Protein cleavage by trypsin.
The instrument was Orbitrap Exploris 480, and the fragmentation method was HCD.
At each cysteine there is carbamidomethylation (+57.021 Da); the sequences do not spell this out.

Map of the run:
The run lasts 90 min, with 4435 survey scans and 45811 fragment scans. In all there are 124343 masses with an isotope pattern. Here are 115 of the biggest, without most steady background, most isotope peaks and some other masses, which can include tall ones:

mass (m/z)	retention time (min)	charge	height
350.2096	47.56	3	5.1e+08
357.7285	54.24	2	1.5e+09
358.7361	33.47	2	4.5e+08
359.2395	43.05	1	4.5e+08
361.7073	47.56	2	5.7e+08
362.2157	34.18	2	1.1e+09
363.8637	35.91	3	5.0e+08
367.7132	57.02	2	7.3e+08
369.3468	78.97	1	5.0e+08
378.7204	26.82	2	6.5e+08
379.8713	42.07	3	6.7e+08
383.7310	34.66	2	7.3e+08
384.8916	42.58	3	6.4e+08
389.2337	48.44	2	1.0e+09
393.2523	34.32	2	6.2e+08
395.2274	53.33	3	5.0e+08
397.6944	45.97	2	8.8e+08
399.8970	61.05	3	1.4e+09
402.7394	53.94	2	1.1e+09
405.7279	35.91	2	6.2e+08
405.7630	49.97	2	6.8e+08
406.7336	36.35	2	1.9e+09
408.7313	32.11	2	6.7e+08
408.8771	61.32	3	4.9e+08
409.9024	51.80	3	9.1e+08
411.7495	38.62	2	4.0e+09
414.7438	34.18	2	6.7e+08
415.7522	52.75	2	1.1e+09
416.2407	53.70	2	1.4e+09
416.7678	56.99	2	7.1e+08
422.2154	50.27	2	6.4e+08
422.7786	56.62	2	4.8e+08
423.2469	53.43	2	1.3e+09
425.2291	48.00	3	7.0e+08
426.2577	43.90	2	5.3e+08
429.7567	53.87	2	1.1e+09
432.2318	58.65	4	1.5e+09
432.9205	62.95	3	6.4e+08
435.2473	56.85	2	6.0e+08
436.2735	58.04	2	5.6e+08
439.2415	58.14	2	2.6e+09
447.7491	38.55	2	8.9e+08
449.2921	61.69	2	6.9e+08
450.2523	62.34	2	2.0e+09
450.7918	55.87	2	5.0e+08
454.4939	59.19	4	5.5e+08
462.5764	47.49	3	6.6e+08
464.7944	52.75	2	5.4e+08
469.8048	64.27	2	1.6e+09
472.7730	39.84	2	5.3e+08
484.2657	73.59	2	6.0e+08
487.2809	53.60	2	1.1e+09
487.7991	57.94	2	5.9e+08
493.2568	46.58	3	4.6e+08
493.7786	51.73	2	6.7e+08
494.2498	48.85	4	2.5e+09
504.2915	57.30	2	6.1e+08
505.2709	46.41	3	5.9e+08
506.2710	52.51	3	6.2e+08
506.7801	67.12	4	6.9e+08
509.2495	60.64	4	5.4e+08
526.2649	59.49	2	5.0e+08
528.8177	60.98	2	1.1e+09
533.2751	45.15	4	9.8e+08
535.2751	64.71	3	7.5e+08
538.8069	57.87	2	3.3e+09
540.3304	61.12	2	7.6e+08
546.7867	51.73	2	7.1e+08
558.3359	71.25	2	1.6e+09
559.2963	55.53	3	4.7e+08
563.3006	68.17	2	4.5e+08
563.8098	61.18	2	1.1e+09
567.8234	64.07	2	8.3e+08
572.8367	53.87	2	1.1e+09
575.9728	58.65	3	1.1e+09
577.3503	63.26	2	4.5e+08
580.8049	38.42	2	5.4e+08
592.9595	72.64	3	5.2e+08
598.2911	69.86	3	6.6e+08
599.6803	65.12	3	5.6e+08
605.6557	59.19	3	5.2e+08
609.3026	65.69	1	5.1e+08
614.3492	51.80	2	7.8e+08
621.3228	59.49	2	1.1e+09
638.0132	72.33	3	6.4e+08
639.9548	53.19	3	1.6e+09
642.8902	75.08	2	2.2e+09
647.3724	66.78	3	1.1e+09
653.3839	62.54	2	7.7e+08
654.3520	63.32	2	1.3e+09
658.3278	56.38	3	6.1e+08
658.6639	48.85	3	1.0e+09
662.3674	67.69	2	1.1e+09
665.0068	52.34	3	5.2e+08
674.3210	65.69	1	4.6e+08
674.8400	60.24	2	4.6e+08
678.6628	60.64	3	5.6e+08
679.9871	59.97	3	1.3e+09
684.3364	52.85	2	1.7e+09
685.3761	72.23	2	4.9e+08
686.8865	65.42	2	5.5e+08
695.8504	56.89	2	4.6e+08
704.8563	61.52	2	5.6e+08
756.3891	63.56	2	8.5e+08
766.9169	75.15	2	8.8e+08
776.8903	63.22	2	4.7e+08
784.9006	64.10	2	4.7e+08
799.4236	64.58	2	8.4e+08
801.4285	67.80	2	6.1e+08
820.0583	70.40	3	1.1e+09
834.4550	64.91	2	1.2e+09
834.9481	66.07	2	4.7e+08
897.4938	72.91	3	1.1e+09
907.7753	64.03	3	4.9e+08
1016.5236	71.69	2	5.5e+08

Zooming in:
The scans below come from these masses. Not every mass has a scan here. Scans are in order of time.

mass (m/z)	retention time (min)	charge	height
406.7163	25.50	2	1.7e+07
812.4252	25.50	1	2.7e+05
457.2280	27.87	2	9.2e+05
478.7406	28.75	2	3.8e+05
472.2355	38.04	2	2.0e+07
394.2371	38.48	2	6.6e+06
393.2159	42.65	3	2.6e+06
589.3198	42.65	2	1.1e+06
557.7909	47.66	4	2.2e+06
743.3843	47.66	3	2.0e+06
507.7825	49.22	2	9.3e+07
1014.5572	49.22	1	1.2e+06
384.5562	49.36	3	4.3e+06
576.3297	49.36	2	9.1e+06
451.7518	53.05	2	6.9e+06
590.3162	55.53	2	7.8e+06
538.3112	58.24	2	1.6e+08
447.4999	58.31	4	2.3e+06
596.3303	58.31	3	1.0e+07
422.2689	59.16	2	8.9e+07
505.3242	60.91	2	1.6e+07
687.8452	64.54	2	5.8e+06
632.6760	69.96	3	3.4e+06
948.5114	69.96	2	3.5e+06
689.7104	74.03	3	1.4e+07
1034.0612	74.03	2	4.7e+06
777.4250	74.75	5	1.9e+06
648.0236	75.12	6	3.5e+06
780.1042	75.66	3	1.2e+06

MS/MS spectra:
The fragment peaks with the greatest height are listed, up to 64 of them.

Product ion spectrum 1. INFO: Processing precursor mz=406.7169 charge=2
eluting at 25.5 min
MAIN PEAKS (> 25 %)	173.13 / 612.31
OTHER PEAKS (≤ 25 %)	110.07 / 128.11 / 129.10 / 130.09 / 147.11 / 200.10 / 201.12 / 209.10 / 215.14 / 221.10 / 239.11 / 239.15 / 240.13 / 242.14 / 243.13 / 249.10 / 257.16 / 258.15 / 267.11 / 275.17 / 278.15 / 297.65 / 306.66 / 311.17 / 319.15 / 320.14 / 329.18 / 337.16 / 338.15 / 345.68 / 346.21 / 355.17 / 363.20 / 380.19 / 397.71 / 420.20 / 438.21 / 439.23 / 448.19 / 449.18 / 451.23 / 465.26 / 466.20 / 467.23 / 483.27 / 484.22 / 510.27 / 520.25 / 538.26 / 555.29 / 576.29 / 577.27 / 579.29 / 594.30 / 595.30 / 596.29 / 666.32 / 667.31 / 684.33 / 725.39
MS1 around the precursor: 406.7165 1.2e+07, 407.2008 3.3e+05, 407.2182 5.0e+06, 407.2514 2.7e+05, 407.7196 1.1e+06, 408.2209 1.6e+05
What each peak is: immonium H at 110.07 | y1-H2O at 129.10 | y1-NH3 at 130.09 | y1 at 147.11 | a2 at 173.13 | internal AQ at 200.10 | b2 at 201.12 | internal HA at 209.10 | internal LE-CO at 215.14 | internal EH-CO at 239.11 | y4++ at 242.14 | internal LE at 243.13 | internal EH-H2O at 249.10 | y2-H2O at 257.16 | y2-NH3 at 258.15 | internal EH at 267.11 | y2 at 275.17 | y5-H2O++ at 297.65 | y5++ at 306.66 | internal EHA-H2O at 320.14 | y3-NH3 at 329.18 | internal HAQ at 337.16 | internal EHA at 338.15 | y3 at 346.21 | y6++ at 363.20 | internal LEH at 380.19 | parent-H2O++ at 397.71 | a4 at 439.23 | internal LEHA at 451.23 | y4-H2O at 465.26 | internal EHAQ at 466.20 | b4 at 467.23 | y4 at 483.27 | a5 at 510.27 | b5-H2O at 520.25 | b5 at 538.26 | y5-H2O at 594.30 | y5 at 612.31 | b6 at 666.32 | y6 at 725.39
Peptide call: SLEHAQK
Chance of being right: 99%

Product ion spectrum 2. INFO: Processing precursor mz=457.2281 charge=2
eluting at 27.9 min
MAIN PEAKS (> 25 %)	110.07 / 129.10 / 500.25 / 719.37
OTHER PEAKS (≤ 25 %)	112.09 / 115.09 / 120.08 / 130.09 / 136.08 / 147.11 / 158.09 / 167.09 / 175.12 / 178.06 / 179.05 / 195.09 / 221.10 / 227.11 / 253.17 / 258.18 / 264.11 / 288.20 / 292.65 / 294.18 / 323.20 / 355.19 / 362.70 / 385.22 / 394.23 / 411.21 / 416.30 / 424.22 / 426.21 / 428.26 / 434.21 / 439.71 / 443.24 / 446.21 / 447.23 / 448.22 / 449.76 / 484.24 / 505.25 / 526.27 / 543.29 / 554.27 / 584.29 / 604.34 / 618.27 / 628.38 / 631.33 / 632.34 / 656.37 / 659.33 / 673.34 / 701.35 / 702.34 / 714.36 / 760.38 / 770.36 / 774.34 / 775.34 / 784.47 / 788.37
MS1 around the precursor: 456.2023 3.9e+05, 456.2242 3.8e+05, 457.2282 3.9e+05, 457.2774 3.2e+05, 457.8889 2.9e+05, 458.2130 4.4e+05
What each peak is: immonium H at 110.07 | immonium R-NH3 at 112.09 | y1-NH3 at 158.09 | a2 at 167.09 | y1 at 175.12 | b2 at 195.09 | b3-H2O at 264.11 | parent-H2O++ at 448.22 | y5 at 632.34 | y6-H2O at 701.35 | y6-NH3 at 702.34 | y6 at 719.37
Peptide call: GHSLENTR
Chance of being right: 90%
Further peaks fit a co-eluting peptide: RNYAPGQHGQSR [z=3] - b3 at 434.21 | y4 at 447.23 | b4 at 505.25 | y5 at 584.29 | b6 at 659.33

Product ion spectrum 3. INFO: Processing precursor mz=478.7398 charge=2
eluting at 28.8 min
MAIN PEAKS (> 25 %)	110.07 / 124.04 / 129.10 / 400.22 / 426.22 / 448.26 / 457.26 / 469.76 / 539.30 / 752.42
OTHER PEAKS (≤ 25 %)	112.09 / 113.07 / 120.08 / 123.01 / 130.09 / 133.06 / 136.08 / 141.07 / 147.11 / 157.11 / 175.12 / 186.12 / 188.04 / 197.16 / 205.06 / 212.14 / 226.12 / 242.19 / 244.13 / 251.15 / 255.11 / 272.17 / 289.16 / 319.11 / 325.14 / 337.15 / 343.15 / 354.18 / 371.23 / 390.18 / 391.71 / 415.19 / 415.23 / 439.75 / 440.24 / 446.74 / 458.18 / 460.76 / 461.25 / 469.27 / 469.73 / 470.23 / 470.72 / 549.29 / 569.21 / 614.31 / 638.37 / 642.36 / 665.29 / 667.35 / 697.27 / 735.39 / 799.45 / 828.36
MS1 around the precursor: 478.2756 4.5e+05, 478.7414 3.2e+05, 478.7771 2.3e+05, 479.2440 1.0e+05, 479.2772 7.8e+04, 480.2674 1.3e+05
What each peak is: immonium H at 110.07 | immonium R-NH3 at 112.09 | b2-CH4SO at 141.07 | y1-H2O at 157.11 | y1 at 175.12 | b2 at 205.06 | b3-CH4SO at 255.11 | y2 at 289.16 | b3 at 319.11 | b4-CH4SO at 354.18 | y3 at 426.22 | parent-CH4SO++ at 446.74 | parent-NH3++ at 470.23 | y4 at 539.30 | y5 at 638.37 | y6-NH3 at 735.39 | y6 at 752.42
Peptide call: GM(ox)NVIHNR
Chance of being right: 99%

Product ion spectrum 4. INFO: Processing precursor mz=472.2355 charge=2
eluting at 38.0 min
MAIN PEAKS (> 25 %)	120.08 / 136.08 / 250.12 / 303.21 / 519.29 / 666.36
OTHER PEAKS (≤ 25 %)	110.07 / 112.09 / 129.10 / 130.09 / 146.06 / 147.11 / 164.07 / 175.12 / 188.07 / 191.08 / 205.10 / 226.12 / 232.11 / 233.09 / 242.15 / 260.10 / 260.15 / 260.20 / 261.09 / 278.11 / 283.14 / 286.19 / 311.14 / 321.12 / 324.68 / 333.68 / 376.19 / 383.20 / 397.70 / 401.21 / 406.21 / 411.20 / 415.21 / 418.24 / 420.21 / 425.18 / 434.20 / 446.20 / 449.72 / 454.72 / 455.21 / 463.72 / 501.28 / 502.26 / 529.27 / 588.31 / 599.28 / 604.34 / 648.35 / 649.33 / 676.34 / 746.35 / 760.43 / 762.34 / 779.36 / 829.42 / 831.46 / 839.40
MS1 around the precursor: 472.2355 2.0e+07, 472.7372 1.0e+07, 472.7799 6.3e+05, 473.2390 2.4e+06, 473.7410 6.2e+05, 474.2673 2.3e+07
What each peak is: immonium R-NH3 at 112.09 | immonium F at 120.08 | immonium Y at 136.08 | y1 at 175.12 | a2 at 250.12 | b2-H2O at 260.10 | y4++ at 260.15 | b2-NH3 at 261.09 | b2 at 278.11 | internal YF-CO at 283.14 | y2-NH3 at 286.19 | y2 at 303.21 | internal YF at 311.14 | y5-H2O++ at 324.68 | y5++ at 333.68 | y3-NH3 at 401.21 | y6-H2O++ at 406.21 | y6++ at 415.21 | y3 at 418.24 | b3 at 425.18 | parent-NH3++ at 463.72 | y4-H2O at 501.28 | y4-NH3 at 502.26 | y4 at 519.29 | y5-H2O at 648.35 | y5-NH3 at 649.33 | y5 at 666.36 | y6 at 829.42
Peptide call: NYFTDKR
Chance of being right: 99%

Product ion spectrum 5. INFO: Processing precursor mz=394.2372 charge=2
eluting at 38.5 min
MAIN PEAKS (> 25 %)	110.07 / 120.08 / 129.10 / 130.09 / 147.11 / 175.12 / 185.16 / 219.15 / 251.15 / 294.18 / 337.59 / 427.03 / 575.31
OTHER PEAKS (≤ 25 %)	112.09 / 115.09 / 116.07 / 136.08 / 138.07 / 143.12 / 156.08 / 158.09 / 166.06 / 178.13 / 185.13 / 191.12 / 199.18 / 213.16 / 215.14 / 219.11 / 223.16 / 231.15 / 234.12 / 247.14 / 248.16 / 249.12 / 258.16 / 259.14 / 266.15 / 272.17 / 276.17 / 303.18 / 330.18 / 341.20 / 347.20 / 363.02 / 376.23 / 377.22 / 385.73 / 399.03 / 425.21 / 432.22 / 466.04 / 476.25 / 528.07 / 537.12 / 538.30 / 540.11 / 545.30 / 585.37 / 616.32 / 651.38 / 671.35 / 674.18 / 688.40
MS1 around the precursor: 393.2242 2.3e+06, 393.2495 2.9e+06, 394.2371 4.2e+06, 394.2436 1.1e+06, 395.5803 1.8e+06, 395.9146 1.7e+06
What each peak is: immonium R-NH3 at 112.09 | y1-NH3 at 158.09 | y1 at 175.12 | a2 at 185.16 | b2 at 213.16 | y3-NH3 at 330.18 | y3 at 347.20 | parent-NH3++ at 385.73 | y4 at 476.25 | y5 at 575.31 | y6 at 688.40
Peptide call: VIVETAR
Chance of being right: 95%

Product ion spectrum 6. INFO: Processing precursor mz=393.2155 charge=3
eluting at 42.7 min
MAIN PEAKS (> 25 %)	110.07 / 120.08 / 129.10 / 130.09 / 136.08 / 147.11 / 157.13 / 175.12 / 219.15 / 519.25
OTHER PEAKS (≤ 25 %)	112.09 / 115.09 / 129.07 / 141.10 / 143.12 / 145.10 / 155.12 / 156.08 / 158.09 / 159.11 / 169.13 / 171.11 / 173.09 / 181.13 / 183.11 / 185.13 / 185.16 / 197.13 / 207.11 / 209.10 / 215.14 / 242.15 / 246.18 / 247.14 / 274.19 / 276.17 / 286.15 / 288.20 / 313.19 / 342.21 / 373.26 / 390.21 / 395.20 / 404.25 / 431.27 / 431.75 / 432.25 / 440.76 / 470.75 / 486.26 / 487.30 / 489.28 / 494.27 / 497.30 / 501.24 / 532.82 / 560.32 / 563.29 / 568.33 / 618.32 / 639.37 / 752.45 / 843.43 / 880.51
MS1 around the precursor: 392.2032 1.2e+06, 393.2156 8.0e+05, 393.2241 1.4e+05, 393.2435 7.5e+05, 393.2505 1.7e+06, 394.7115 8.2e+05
What each peak is: immonium R-NH3 at 112.09 | immonium F at 120.08 | y1-NH3 at 158.09 | y1 at 175.12 | y2 at 276.17 | b3 at 342.21 | y3 at 390.21 | b4 at 489.28 | y4-H2O at 501.24 | y4 at 519.25 | b5 at 560.32 | y5 at 618.32
Peptide call: KVNFAVENTR
Chance of being right: 99%

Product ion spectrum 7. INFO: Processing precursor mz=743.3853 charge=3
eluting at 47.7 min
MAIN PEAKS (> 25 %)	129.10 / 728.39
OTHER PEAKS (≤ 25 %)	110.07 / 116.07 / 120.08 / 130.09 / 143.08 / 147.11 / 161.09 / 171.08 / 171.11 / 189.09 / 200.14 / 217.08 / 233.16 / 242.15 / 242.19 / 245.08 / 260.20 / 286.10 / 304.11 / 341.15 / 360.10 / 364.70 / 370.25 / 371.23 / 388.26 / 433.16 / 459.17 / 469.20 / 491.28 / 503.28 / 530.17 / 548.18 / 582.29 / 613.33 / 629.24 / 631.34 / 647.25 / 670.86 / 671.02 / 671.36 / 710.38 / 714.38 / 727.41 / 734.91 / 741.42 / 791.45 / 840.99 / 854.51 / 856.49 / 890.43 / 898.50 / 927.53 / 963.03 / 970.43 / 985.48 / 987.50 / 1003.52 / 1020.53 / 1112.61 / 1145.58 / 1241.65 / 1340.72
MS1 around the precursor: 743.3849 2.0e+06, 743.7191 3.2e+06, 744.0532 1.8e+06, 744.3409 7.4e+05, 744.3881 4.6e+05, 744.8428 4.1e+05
What each peak is: y1-H2O at 129.10 | y1-NH3 at 130.09 | y1 at 147.11 | a2 at 161.09 | b2-H2O at 171.08 | b2 at 189.09 | internal AK at 200.14 | internal TD at 217.08 | internal QI at 242.15 | y2-H2O at 242.19 | internal DE at 245.08 | y2 at 260.20 | b3-H2O at 286.10 | b3 at 304.11 | internal PGAS(fo) at 341.15 | internal DED at 360.10 | y7++ at 364.70 | y3-H2O at 370.25 | y3-NH3 at 371.23 | y3 at 388.26 | b4 at 433.16 | internal DEDV at 459.17 | internal PGAS(fo)Q at 469.20 | y4 at 503.28 | b5-H2O at 530.17 | b5 at 548.18 | internal PGAS(fo)QI at 582.29 | y6-H2O at 613.33 | b6-H2O at 629.24 | y6 at 631.34 | b6 at 647.25 | y13++ at 670.86 | y7-H2O at 710.38 | y20+++ at 714.38 | y7 at 728.39 | y14++ at 734.91 | y15++ at 791.45 | y16++ at 840.99 | y8 at 856.49 | y17++ at 898.50 | y9 at 927.53 | y18++ at 963.03 | b9 at 987.50 | y19++ at 1020.53 | y11 at 1112.61 | y12 at 1241.65 | y13 at 1340.72
Peptide call: STDEDVIKVEGQAKPGAS(fo)QIK
Chance of being right: 90%

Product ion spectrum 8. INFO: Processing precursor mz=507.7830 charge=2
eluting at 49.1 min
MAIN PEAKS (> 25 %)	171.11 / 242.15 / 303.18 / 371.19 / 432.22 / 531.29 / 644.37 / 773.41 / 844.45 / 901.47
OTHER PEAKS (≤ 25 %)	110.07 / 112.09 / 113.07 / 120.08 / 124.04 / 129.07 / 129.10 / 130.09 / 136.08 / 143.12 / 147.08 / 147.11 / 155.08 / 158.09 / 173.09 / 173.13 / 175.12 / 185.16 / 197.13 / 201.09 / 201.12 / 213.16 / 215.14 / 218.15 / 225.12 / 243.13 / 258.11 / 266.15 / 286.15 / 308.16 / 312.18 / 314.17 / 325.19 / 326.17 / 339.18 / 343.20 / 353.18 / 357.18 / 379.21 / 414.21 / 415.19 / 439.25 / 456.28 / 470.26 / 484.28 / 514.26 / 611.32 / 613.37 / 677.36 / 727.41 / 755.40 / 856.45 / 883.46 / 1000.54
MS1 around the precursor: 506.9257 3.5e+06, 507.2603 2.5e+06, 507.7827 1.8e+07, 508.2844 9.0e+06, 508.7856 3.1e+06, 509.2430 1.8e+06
What each peak is: immonium R-NH3 at 112.09 | internal GA at 129.07 | a2 at 143.12 | y1-NH3 at 158.09 | b2 at 171.11 | internal AE-CO at 173.09 | y1 at 175.12 | internal IV-CO at 185.16 | internal AE at 201.09 | internal IV at 213.16 | internal EI-CO at 215.14 | internal EI-H2O at 225.12 | b3 at 242.15 | internal EI at 243.13 | internal GAE at 258.11 | y5++ at 266.15 | y3-NH3 at 286.15 | y3 at 303.18 | internal AEI at 314.17 | a4 at 343.20 | b4-H2O at 353.18 | internal VEGA at 357.18 | b4 at 371.19 | y4-H2O at 414.21 | y4-NH3 at 415.19 | y4 at 432.22 | a5 at 456.28 | b5 at 484.28 | y5-NH3 at 514.26 | y5 at 531.29 | y6 at 644.37 | y7-H2O at 755.40 | y7 at 773.41 | y8 at 844.45 | y9-H2O at 883.46 | y9 at 901.47
Peptide call: LGAEIVEGAR
Chance of being right: 99%

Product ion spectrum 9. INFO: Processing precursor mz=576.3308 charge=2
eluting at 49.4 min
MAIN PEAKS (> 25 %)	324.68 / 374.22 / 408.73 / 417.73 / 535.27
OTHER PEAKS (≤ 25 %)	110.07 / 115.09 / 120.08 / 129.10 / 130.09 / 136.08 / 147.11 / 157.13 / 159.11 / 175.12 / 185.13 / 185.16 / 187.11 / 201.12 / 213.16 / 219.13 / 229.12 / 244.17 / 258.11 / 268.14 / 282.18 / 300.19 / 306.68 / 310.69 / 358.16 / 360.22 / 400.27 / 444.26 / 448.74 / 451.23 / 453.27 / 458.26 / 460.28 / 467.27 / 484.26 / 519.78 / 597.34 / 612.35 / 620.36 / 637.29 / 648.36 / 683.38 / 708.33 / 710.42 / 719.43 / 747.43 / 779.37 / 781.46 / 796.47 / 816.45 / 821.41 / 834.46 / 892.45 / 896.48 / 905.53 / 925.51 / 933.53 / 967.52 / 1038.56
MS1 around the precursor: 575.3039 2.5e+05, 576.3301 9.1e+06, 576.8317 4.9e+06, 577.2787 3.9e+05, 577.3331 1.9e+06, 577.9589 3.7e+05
What each peak is: immonium H at 110.07 | y1-H2O at 129.10 | y1-NH3 at 130.09 | y1 at 147.11 | a2 at 157.13 | b2 at 185.13 | y8++ at 448.74 | y4 at 460.28 | y9++ at 484.26 | y10++ at 519.78 | y5 at 597.34 | y6 at 710.42 | y7 at 781.46 | b8 at 821.41 | b9 at 892.45 | y8 at 896.48 | y9 at 967.52 | y10 at 1038.56
Peptide call: LAADALHEAIK
Chance of being right: 90%

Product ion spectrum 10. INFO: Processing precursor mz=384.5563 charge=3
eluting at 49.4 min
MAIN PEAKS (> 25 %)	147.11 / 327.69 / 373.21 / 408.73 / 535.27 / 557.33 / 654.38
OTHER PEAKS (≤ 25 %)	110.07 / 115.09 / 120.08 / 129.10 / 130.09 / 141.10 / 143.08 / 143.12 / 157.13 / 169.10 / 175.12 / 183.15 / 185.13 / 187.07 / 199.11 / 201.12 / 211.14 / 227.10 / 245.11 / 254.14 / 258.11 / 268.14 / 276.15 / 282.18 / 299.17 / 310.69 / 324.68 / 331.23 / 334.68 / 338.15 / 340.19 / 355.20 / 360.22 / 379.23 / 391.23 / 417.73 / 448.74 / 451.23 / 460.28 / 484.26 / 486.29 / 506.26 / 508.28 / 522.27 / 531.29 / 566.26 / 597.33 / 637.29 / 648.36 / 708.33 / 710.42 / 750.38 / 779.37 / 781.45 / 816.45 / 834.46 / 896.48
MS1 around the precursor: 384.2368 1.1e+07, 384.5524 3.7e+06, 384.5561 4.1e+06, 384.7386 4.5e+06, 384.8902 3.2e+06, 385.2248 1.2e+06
The same neutral mass as scan 9, at another charge and at about the same time. The peaks in common include scan 9's y1, y4, y5, y6, y7, y8, y8++ and y9++.
What each peak is: immonium H at 110.07 | y1-H2O at 129.10 | y1-NH3 at 130.09 | y1 at 147.11 | a2 at 157.13 | b2 at 185.13 | y5++ at 299.17 | y3 at 331.23 | y7++ at 391.23 | y8++ at 448.74 | y4 at 460.28 | y9++ at 484.26 | y5 at 597.33 | y6 at 710.42 | y7 at 781.45 | y8 at 896.48
Peptide call: LAADALHEAIK
Chance of being right: 90%

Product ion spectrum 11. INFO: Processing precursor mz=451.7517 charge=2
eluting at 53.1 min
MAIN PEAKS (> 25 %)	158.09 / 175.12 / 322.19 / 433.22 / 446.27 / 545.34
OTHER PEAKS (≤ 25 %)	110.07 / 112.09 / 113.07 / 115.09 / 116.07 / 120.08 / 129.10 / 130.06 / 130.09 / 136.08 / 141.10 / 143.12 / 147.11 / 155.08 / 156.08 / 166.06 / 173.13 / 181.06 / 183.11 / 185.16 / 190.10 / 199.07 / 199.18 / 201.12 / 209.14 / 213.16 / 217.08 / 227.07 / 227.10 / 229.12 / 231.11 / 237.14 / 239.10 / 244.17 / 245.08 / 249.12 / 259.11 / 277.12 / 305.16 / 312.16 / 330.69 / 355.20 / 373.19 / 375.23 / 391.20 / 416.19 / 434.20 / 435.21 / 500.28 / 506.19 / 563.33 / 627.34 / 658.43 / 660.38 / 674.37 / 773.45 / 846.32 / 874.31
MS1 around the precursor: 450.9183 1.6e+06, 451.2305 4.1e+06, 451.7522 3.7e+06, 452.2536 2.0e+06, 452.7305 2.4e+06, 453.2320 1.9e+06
What each peak is: immonium R-NH3 at 112.09 | y1-NH3 at 158.09 | y1 at 175.12 | a2 at 217.08 | b2-H2O at 227.07 | b2 at 245.08 | y3 at 375.23 | y4 at 446.27 | y5 at 545.34 | y6 at 658.43 | y7 at 773.45
Peptide call: EDIVASLR
Chance of being right: 99%

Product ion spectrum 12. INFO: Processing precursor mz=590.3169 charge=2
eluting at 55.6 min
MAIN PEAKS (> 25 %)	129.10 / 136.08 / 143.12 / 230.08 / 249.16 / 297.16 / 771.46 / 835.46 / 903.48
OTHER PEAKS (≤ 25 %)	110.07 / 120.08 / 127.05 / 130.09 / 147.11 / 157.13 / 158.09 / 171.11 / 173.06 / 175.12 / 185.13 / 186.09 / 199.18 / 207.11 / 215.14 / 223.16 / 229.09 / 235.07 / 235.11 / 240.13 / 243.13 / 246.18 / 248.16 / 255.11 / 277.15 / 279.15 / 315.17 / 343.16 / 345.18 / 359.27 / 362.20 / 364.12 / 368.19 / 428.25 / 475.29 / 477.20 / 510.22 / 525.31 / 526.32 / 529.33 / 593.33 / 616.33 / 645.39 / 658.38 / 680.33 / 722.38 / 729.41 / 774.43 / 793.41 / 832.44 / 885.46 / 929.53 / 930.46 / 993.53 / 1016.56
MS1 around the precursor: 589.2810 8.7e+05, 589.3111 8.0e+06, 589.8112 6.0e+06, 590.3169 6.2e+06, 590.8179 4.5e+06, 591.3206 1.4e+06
What each peak is: y1-H2O at 129.10 | y1-NH3 at 130.09 | immonium Y at 136.08 | y1 at 147.11 | y2 at 248.16 | a2 at 249.16 | b2 at 277.15 | y3-NH3 at 345.18 | y3 at 362.20 | y4 at 475.29 | y6 at 645.39 | y7 at 774.43 | y8-H2O at 885.46 | y8 at 903.48 | y9 at 1016.56
Peptide call: YLEEGLLNTK
Chance of being right: 99%
Further peaks fit a co-eluting peptide: GDGILESM(ox)IVK [z=2] - b2 at 173.06 | b3 at 230.08 | y2 at 246.18 | b4 at 343.16 | y3 at 359.27 | y5 at 593.33 | y6 at 722.38 | y7 at 835.46

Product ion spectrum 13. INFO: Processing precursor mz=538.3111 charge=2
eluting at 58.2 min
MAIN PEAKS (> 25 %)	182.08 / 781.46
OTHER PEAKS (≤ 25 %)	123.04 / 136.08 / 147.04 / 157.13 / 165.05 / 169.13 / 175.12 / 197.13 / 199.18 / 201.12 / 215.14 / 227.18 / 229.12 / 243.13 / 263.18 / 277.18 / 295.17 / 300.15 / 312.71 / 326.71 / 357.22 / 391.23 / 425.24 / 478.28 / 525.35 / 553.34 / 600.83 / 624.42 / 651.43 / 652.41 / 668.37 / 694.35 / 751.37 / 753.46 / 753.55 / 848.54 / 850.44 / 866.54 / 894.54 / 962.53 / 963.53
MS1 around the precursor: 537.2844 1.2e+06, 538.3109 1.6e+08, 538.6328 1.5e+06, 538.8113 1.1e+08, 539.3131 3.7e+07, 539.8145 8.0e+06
What each peak is: immonium Y at 136.08 | internal PV-CO at 169.13 | y1 at 182.08 | internal PV at 197.13 | b2 at 201.12 | internal EL-CO at 215.14 | internal VE at 229.12 | internal EL at 243.13 | b5++ at 277.18 | y2 at 295.17 | b6++ at 326.71 | b3 at 357.22 | b7++ at 391.23 | internal PVVE at 425.24 | a5 at 525.35 | b5 at 553.34 | a6 at 624.42 | b6 at 652.41 | a7 at 753.46 | b7 at 781.46 | a8 at 866.54 | b8 at 894.54 | y8 at 962.53 | y8 isotope at 963.53
Peptide call: LSRPVVELY
Chance of being right: 99%

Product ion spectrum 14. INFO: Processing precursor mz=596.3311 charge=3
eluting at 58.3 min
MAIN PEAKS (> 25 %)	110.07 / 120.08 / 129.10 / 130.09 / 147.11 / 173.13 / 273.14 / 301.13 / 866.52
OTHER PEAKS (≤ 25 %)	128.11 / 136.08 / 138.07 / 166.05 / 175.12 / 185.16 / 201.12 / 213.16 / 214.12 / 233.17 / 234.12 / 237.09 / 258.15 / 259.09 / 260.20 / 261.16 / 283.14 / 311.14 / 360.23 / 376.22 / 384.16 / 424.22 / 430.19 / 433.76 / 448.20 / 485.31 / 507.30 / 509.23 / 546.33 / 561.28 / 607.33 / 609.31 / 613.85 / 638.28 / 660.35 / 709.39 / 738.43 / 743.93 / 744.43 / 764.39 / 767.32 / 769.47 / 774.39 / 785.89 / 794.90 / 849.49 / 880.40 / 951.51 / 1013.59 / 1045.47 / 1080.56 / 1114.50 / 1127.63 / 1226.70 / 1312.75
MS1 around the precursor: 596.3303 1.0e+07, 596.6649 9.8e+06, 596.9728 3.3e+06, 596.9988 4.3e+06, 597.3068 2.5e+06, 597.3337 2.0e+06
What each peak is: immonium H at 110.07 | immonium F at 120.08 | y1-H2O at 129.10 | y1-NH3 at 130.09 | immonium Y at 136.08 | y1 at 147.11 | internal IV-CO at 185.16 | internal IV at 213.16 | internal VN at 214.12 | internal FI-CO at 233.17 | y2 at 260.20 | internal FI at 261.16 | a2 at 273.14 | internal YF-CO at 283.14 | b2 at 301.13 | internal YF at 311.14 | internal FIV at 360.23 | internal YFI at 424.22 | b3-H2O at 430.19 | y8++ at 433.76 | b3 at 448.20 | y5 at 485.31 | y9++ at 507.30 | b4 at 561.28 | internal PQRPGA at 607.33 | y11++ at 613.85 | b5 at 660.35 | y13++ at 743.93 | y13++ isotope at 744.43 | b13++ at 764.39 | y7 at 769.47 | b6 at 774.39 | y8-NH3 at 849.49 | y8 at 866.52 | y9 at 1013.59 | y10 at 1127.63 | y11 at 1226.70
Peptide call: HYFIVNFPQRPGALK
Chance of being right: 99%
Further peaks fit a co-eluting peptide: SIEEIHEEIYAVTQK [z=3] - b2 at 201.12 | y3 at 376.22 | y5 at 546.33 | y6 at 709.39 | y8 at 951.51 | y9 at 1080.56

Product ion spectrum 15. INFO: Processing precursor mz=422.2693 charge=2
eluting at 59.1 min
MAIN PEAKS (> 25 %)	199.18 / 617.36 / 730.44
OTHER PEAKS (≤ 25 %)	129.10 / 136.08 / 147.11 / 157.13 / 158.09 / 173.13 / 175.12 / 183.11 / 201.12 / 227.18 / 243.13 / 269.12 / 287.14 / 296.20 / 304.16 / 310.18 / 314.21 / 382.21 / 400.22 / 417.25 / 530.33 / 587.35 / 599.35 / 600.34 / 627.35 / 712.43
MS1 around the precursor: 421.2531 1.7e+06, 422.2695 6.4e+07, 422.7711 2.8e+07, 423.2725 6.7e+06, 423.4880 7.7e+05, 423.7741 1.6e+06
What each peak is: y1-NH3 at 158.09 | internal LS-CO at 173.13 | y1 at 175.12 | internal LS-H2O at 183.11 | a2 at 199.18 | internal LS at 201.12 | b2 at 227.18 | internal LE at 243.13 | y2-NH3 at 287.14 | b3-H2O at 296.20 | y2 at 304.16 | b3 at 314.21 | y3-NH3 at 400.22 | y3 at 417.25 | y4 at 530.33 | y5-H2O at 599.35 | y5-NH3 at 600.34 | y5 at 617.36 | y6-H2O at 712.43 | y6 at 730.44
Peptide call: ILSLLER
Chance of being right: 99%

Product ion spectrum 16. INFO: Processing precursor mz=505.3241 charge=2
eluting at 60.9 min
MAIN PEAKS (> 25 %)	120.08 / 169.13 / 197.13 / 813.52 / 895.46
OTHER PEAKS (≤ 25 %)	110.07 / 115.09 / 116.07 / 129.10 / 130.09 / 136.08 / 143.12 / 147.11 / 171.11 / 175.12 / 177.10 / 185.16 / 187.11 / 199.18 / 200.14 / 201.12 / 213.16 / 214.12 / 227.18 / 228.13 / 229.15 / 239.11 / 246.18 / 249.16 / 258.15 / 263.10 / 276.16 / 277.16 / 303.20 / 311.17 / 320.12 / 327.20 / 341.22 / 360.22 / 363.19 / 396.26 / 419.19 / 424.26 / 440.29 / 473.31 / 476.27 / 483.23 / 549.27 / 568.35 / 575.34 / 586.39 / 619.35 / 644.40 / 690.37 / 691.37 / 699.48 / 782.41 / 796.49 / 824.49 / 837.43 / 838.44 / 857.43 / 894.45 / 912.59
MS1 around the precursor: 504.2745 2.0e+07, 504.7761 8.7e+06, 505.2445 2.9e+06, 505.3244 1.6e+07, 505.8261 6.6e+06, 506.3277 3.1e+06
What each peak is: y1-H2O at 129.10 | y1-NH3 at 130.09 | y1 at 147.11 | a2 at 169.13 | b2 at 197.13 | internal GGV at 214.12 | internal LGG at 228.13 | y2-NH3 at 229.15 | y2 at 246.18 | y3 at 303.20 | b3 at 311.17 | internal VNI at 327.20 | internal NIL at 341.22 | y4 at 360.22 | a4 at 396.26 | b4 at 424.26 | internal VNIL at 440.29 | y5 at 473.31 | y6 at 586.39 | y7 at 699.48 | y8-NH3 at 796.49 | y8 at 813.52 | y9 at 912.59
Peptide call: PVNILLGGVK
Chance of being right: 99%

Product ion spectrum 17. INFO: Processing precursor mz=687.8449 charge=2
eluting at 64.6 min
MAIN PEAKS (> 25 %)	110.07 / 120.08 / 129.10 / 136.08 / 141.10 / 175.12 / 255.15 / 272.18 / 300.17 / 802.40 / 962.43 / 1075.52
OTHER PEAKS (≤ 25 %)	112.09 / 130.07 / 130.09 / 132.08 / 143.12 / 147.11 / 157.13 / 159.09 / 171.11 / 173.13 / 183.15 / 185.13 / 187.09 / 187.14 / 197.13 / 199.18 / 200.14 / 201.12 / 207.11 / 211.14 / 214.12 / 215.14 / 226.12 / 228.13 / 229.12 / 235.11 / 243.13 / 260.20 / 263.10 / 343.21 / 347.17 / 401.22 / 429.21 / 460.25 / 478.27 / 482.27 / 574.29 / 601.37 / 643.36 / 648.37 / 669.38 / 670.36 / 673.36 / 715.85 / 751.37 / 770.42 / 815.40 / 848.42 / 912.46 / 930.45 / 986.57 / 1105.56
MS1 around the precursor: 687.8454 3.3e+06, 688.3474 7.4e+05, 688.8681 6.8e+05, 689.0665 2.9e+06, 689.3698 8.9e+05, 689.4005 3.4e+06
What each peak is: immonium R-NH3 at 112.09 | immonium W at 159.09 | y1 at 175.12 | a2 at 272.18 | b2 at 300.17 | y3 at 347.17 | y4 at 460.25 | y5 at 574.29 | y6 at 673.36 | y7 at 802.40 | y8 at 962.43 | y9 at 1075.52
Peptide call: LWICEVNLGDR
Chance of being right: 99%

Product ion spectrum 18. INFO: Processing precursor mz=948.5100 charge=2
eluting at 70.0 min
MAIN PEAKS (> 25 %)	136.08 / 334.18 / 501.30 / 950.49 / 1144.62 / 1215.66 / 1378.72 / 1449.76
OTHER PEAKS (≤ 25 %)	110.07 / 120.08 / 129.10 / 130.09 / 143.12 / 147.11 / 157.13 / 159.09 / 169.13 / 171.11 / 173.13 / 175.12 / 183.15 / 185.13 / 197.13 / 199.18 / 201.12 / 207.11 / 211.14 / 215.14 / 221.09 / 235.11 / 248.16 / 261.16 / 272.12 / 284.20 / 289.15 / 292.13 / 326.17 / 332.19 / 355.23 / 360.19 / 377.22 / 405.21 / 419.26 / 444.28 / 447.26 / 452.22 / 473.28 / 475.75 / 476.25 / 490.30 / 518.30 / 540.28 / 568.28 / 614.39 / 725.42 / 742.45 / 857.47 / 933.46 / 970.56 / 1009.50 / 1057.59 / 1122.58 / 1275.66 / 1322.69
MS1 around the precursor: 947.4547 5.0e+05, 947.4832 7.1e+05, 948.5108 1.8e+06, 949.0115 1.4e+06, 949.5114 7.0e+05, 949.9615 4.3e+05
What each peak is: y1-H2O at 129.10 | y1-NH3 at 130.09 | immonium Y at 136.08 | internal GL-CO at 143.12 | y1 at 147.11 | internal IA-CO at 157.13 | internal PV-CO at 169.13 | internal GL at 171.11 | internal SL-CO at 173.13 | internal IA at 185.13 | internal PV at 197.13 | internal SL at 201.12 | internal AY-CO at 207.11 | b2 at 221.09 | internal AY at 235.11 | y2 at 248.16 | internal GLI at 284.20 | b3 at 334.18 | internal GLIA at 355.23 | a4 at 419.26 | y4 at 444.28 | b4 at 447.26 | a5 at 490.30 | y5 at 501.30 | b5 at 518.30 | y6 at 614.39 | y7-NH3 at 725.42 | y7 at 742.45 | y8 at 857.47 | y9 at 970.56 | y10 at 1057.59 | y11 at 1144.62 | y12 at 1215.66 | y13 at 1378.72 | y14 at 1449.76
Peptide call: YGLIAYASSLDQIGPVTK
Chance of being right: 99%

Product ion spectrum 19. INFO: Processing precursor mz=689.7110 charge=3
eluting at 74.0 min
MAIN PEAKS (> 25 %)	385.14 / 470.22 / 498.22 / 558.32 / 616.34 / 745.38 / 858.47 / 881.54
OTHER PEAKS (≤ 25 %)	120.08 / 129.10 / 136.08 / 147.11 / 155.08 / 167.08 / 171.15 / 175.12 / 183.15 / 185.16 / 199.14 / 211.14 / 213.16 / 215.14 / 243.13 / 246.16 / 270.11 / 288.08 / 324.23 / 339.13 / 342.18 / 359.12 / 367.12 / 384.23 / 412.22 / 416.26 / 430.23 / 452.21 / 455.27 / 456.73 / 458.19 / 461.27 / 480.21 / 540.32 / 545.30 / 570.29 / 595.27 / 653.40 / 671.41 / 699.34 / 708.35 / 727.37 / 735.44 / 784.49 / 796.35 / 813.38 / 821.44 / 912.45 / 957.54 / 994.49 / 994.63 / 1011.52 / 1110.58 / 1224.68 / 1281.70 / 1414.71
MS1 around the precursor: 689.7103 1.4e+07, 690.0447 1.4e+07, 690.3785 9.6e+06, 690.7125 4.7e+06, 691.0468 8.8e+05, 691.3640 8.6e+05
What each peak is: a2 at 171.15 | y1 at 175.12 | b2 at 199.14 | y2 at 246.16 | internal PLM at 342.18 | internal DEN at 359.12 | y4 at 416.26 | internal PLMI at 455.27 | internal DENV at 458.19 | b5 at 540.32 | y5 at 545.30 | internal PLMID at 570.29 | y6 at 616.34 | b6 at 653.40 | internal PLMIDE at 699.34 | y7-H2O at 727.37 | y7 at 745.38 | y8 at 858.47 | y9 at 957.54 | b9-NH3 at 994.49 | b9 at 1011.52 | b10 at 1110.58 | y13 at 1414.71
Peptide call: VVPLMIDENVVIEAEGIAR
Chance of being right: 99%

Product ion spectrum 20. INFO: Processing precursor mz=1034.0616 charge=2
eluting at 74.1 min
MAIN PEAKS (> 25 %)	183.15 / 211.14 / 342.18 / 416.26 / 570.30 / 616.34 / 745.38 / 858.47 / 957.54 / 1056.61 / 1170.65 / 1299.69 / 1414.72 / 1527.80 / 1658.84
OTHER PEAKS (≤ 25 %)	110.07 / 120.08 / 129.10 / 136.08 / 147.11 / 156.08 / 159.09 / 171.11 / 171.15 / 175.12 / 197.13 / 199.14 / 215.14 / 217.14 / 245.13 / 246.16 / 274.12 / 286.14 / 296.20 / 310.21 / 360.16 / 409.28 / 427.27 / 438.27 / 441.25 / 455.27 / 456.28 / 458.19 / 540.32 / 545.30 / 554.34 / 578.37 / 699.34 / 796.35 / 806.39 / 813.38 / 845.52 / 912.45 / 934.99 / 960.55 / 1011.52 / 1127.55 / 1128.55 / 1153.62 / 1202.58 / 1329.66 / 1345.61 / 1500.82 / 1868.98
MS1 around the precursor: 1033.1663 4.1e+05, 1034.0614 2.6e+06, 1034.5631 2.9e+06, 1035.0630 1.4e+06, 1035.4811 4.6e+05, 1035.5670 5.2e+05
The same neutral mass as scan 19, at another charge and at about the same time. Recurring here: scan 19's y2, y4, y5, y6, y7, y8, y9 and y13.
What each peak is: internal GI at 171.11 | a2 at 171.15 | y1 at 175.12 | internal PL-CO at 183.15 | internal VP at 197.13 | b2 at 199.14 | internal PL at 211.14 | internal LM-CO at 217.14 | internal LM at 245.13 | y2 at 246.16 | b3 at 296.20 | internal VPL at 310.21 | internal PLM at 342.18 | internal MID at 360.16 | b4 at 409.28 | y4 at 416.26 | internal VPLM at 441.25 | internal PLMI at 455.27 | internal DENV at 458.19 | b5 at 540.32 | y5 at 545.30 | internal PLMID at 570.30 | y6 at 616.34 | internal PLMIDE at 699.34 | y7 at 745.38 | y8 at 858.47 | y17++ at 934.99 | y9 at 957.54 | b9 at 1011.52 | y10 at 1056.61 | y11-NH3 at 1153.62 | y11 at 1170.65 | y12 at 1299.69 | y13 at 1414.72 | y14 at 1527.80 | y15 at 1658.84 | y17 at 1868.98
Peptide call: VVPLMIDENVVIEAEGIAR
Chance of being right: 99%

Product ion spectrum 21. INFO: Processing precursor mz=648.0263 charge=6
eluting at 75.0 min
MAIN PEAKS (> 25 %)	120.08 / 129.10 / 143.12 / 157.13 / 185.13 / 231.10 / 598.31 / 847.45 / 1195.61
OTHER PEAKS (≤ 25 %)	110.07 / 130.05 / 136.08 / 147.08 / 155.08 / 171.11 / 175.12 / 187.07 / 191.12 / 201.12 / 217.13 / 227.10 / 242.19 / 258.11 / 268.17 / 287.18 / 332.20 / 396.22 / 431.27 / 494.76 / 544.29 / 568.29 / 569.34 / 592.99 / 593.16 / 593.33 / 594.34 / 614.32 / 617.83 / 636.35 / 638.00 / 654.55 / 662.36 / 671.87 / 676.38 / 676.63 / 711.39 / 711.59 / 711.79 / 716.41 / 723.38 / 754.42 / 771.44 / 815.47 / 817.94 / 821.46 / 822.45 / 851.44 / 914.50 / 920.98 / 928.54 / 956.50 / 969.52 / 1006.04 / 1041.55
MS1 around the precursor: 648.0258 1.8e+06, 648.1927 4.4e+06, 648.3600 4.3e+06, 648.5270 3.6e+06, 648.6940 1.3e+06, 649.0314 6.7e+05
What each peak is: immonium H at 110.07 | immonium F at 120.08 | immonium Y at 136.08 | internal GI-CO at 143.12 | internal PG at 155.08 | a2 at 157.13 | internal GI at 171.11 | y1 at 175.12 | b2 at 185.13 | internal GE at 187.07 | internal PE at 227.10 | internal LK at 242.19 | internal GEA at 258.11 | internal PGI at 268.17 | b3 at 332.20 | internal PGIQ at 396.22 | y3 at 431.27 | y4 at 594.34 | y9++ at 598.31 | y15+++ at 614.32 | y16+++ at 638.00 | y10++ at 662.36 | y5 at 723.38 | y12++ at 754.42 | y6 at 822.45 | y14++ at 847.45 | y15++ at 920.98 | y16++ at 956.50 | y7 at 969.52 | y17++ at 1006.04 | y18++ at 1041.55 | y9 at 1195.61
Peptide call: AIFPGIQGGPLMHVIAAKAVAFGEALKPEFVEYQKR
Chance of being right: 90%

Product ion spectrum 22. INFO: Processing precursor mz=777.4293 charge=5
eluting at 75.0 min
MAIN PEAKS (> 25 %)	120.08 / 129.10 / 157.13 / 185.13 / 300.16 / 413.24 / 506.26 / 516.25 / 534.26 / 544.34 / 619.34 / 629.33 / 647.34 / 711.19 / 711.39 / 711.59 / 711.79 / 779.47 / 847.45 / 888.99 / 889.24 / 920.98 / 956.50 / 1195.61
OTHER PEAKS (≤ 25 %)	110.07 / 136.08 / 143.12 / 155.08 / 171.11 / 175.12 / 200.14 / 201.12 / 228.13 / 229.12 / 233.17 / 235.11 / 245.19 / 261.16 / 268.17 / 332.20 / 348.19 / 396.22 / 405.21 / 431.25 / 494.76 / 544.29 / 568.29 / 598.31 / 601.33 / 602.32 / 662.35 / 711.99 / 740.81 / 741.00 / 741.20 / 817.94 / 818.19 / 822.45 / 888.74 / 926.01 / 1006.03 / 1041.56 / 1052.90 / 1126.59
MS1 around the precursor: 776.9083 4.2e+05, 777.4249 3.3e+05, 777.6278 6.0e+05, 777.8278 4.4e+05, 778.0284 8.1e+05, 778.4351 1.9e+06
The same neutral mass as scan 21, at another charge and at about the same time. The peaks in common include scan 21's y9, y9++, y10++, y14++, y15++, y16++, y17++ and y18++.
What each peak is: immonium H at 110.07 | immonium F at 120.08 | immonium Y at 136.08 | a2 at 157.13 | y1 at 175.12 | b2 at 185.13 | internal PGI at 268.17 | b3 at 332.20 | internal PGIQ at 396.22 | y9++ at 598.31 | y10++ at 662.35 | y33^5 at 711.19 | y33^5 isotope at 711.39 | y33^5 2nd isotope at 711.59 | y33^5 3rd isotope at 711.79 | y6 at 822.45 | y14++ at 847.45 | y15++ at 920.98 | y16++ at 956.50 | y17++ at 1006.03 | y18++ at 1041.56 | y29+++ at 1052.90 | y9 at 1195.61
Peptide call: AIFPGIQGGPLMHVIAAKAVAFGEALKPEFVEYQKR
Chance of being right: 90%

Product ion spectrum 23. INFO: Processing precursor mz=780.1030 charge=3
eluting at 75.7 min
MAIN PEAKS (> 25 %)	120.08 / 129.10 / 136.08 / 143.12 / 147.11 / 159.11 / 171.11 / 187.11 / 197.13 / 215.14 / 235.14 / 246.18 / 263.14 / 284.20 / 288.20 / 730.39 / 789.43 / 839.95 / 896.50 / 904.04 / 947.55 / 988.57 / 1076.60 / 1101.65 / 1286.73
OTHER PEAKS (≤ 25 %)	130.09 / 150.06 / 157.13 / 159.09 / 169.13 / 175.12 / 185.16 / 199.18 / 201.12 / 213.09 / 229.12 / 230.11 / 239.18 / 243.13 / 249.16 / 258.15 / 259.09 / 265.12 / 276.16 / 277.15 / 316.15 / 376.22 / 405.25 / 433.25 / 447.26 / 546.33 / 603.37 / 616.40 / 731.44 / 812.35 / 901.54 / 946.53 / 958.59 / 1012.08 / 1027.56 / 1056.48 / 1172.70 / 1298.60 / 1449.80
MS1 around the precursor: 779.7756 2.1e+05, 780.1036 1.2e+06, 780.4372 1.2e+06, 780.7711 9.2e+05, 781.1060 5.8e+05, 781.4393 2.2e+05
What each peak is: y1-H2O at 129.10 | y1-NH3 at 130.09 | y1 at 147.11 | a2 at 159.11 | b2 at 187.11 | y2-H2O at 258.15 | y2 at 276.16 | b3 at 316.15 | y5 at 603.37 | y16++ at 904.04 | y17++ at 947.55 | y8 at 958.59 | y18++ at 1012.08 | y19++ at 1076.60
Peptide call: SVEESPVRPSQLAELLTLIEK
Chance of being right: 90%

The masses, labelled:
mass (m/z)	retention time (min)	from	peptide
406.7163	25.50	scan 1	SLEHAQK
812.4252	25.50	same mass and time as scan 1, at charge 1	SLEHAQK
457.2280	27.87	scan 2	GHSLENTR
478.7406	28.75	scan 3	GM(ox)NVIHNR
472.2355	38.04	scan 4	NYFTDKR
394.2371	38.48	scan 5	VIVETAR
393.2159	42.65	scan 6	KVNFAVENTR
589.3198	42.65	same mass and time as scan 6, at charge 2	KVNFAVENTR
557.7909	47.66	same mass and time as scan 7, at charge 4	STDEDVIKVEGQAKPGAS(fo)QIK
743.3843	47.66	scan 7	STDEDVIKVEGQAKPGAS(fo)QIK
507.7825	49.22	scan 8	LGAEIVEGAR
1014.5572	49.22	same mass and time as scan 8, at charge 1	LGAEIVEGAR
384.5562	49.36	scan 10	LAADALHEAIK
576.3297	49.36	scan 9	LAADALHEAIK
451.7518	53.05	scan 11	EDIVASLR
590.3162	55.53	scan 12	YLEEGLLNTK
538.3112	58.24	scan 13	LSRPVVELY
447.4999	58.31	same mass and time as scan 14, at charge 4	HYFIVNFPQRPGALK
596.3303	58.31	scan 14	HYFIVNFPQRPGALK
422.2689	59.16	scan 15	ILSLLER
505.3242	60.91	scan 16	PVNILLGGVK
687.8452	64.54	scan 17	LWICEVNLGDR
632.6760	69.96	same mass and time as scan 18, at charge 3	YGLIAYASSLDQIGPVTK
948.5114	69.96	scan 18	YGLIAYASSLDQIGPVTK
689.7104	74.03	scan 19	VVPLMIDENVVIEAEGIAR
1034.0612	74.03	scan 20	VVPLMIDENVVIEAEGIAR
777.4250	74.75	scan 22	AIFPGIQGGPLMHVIAAKAVAFGEALKPEFVEYQKR
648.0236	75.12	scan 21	AIFPGIQGGPLMHVIAAKAVAFGEALKPEFVEYQKR
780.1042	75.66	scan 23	SVEESPVRPSQLAELLTLIEK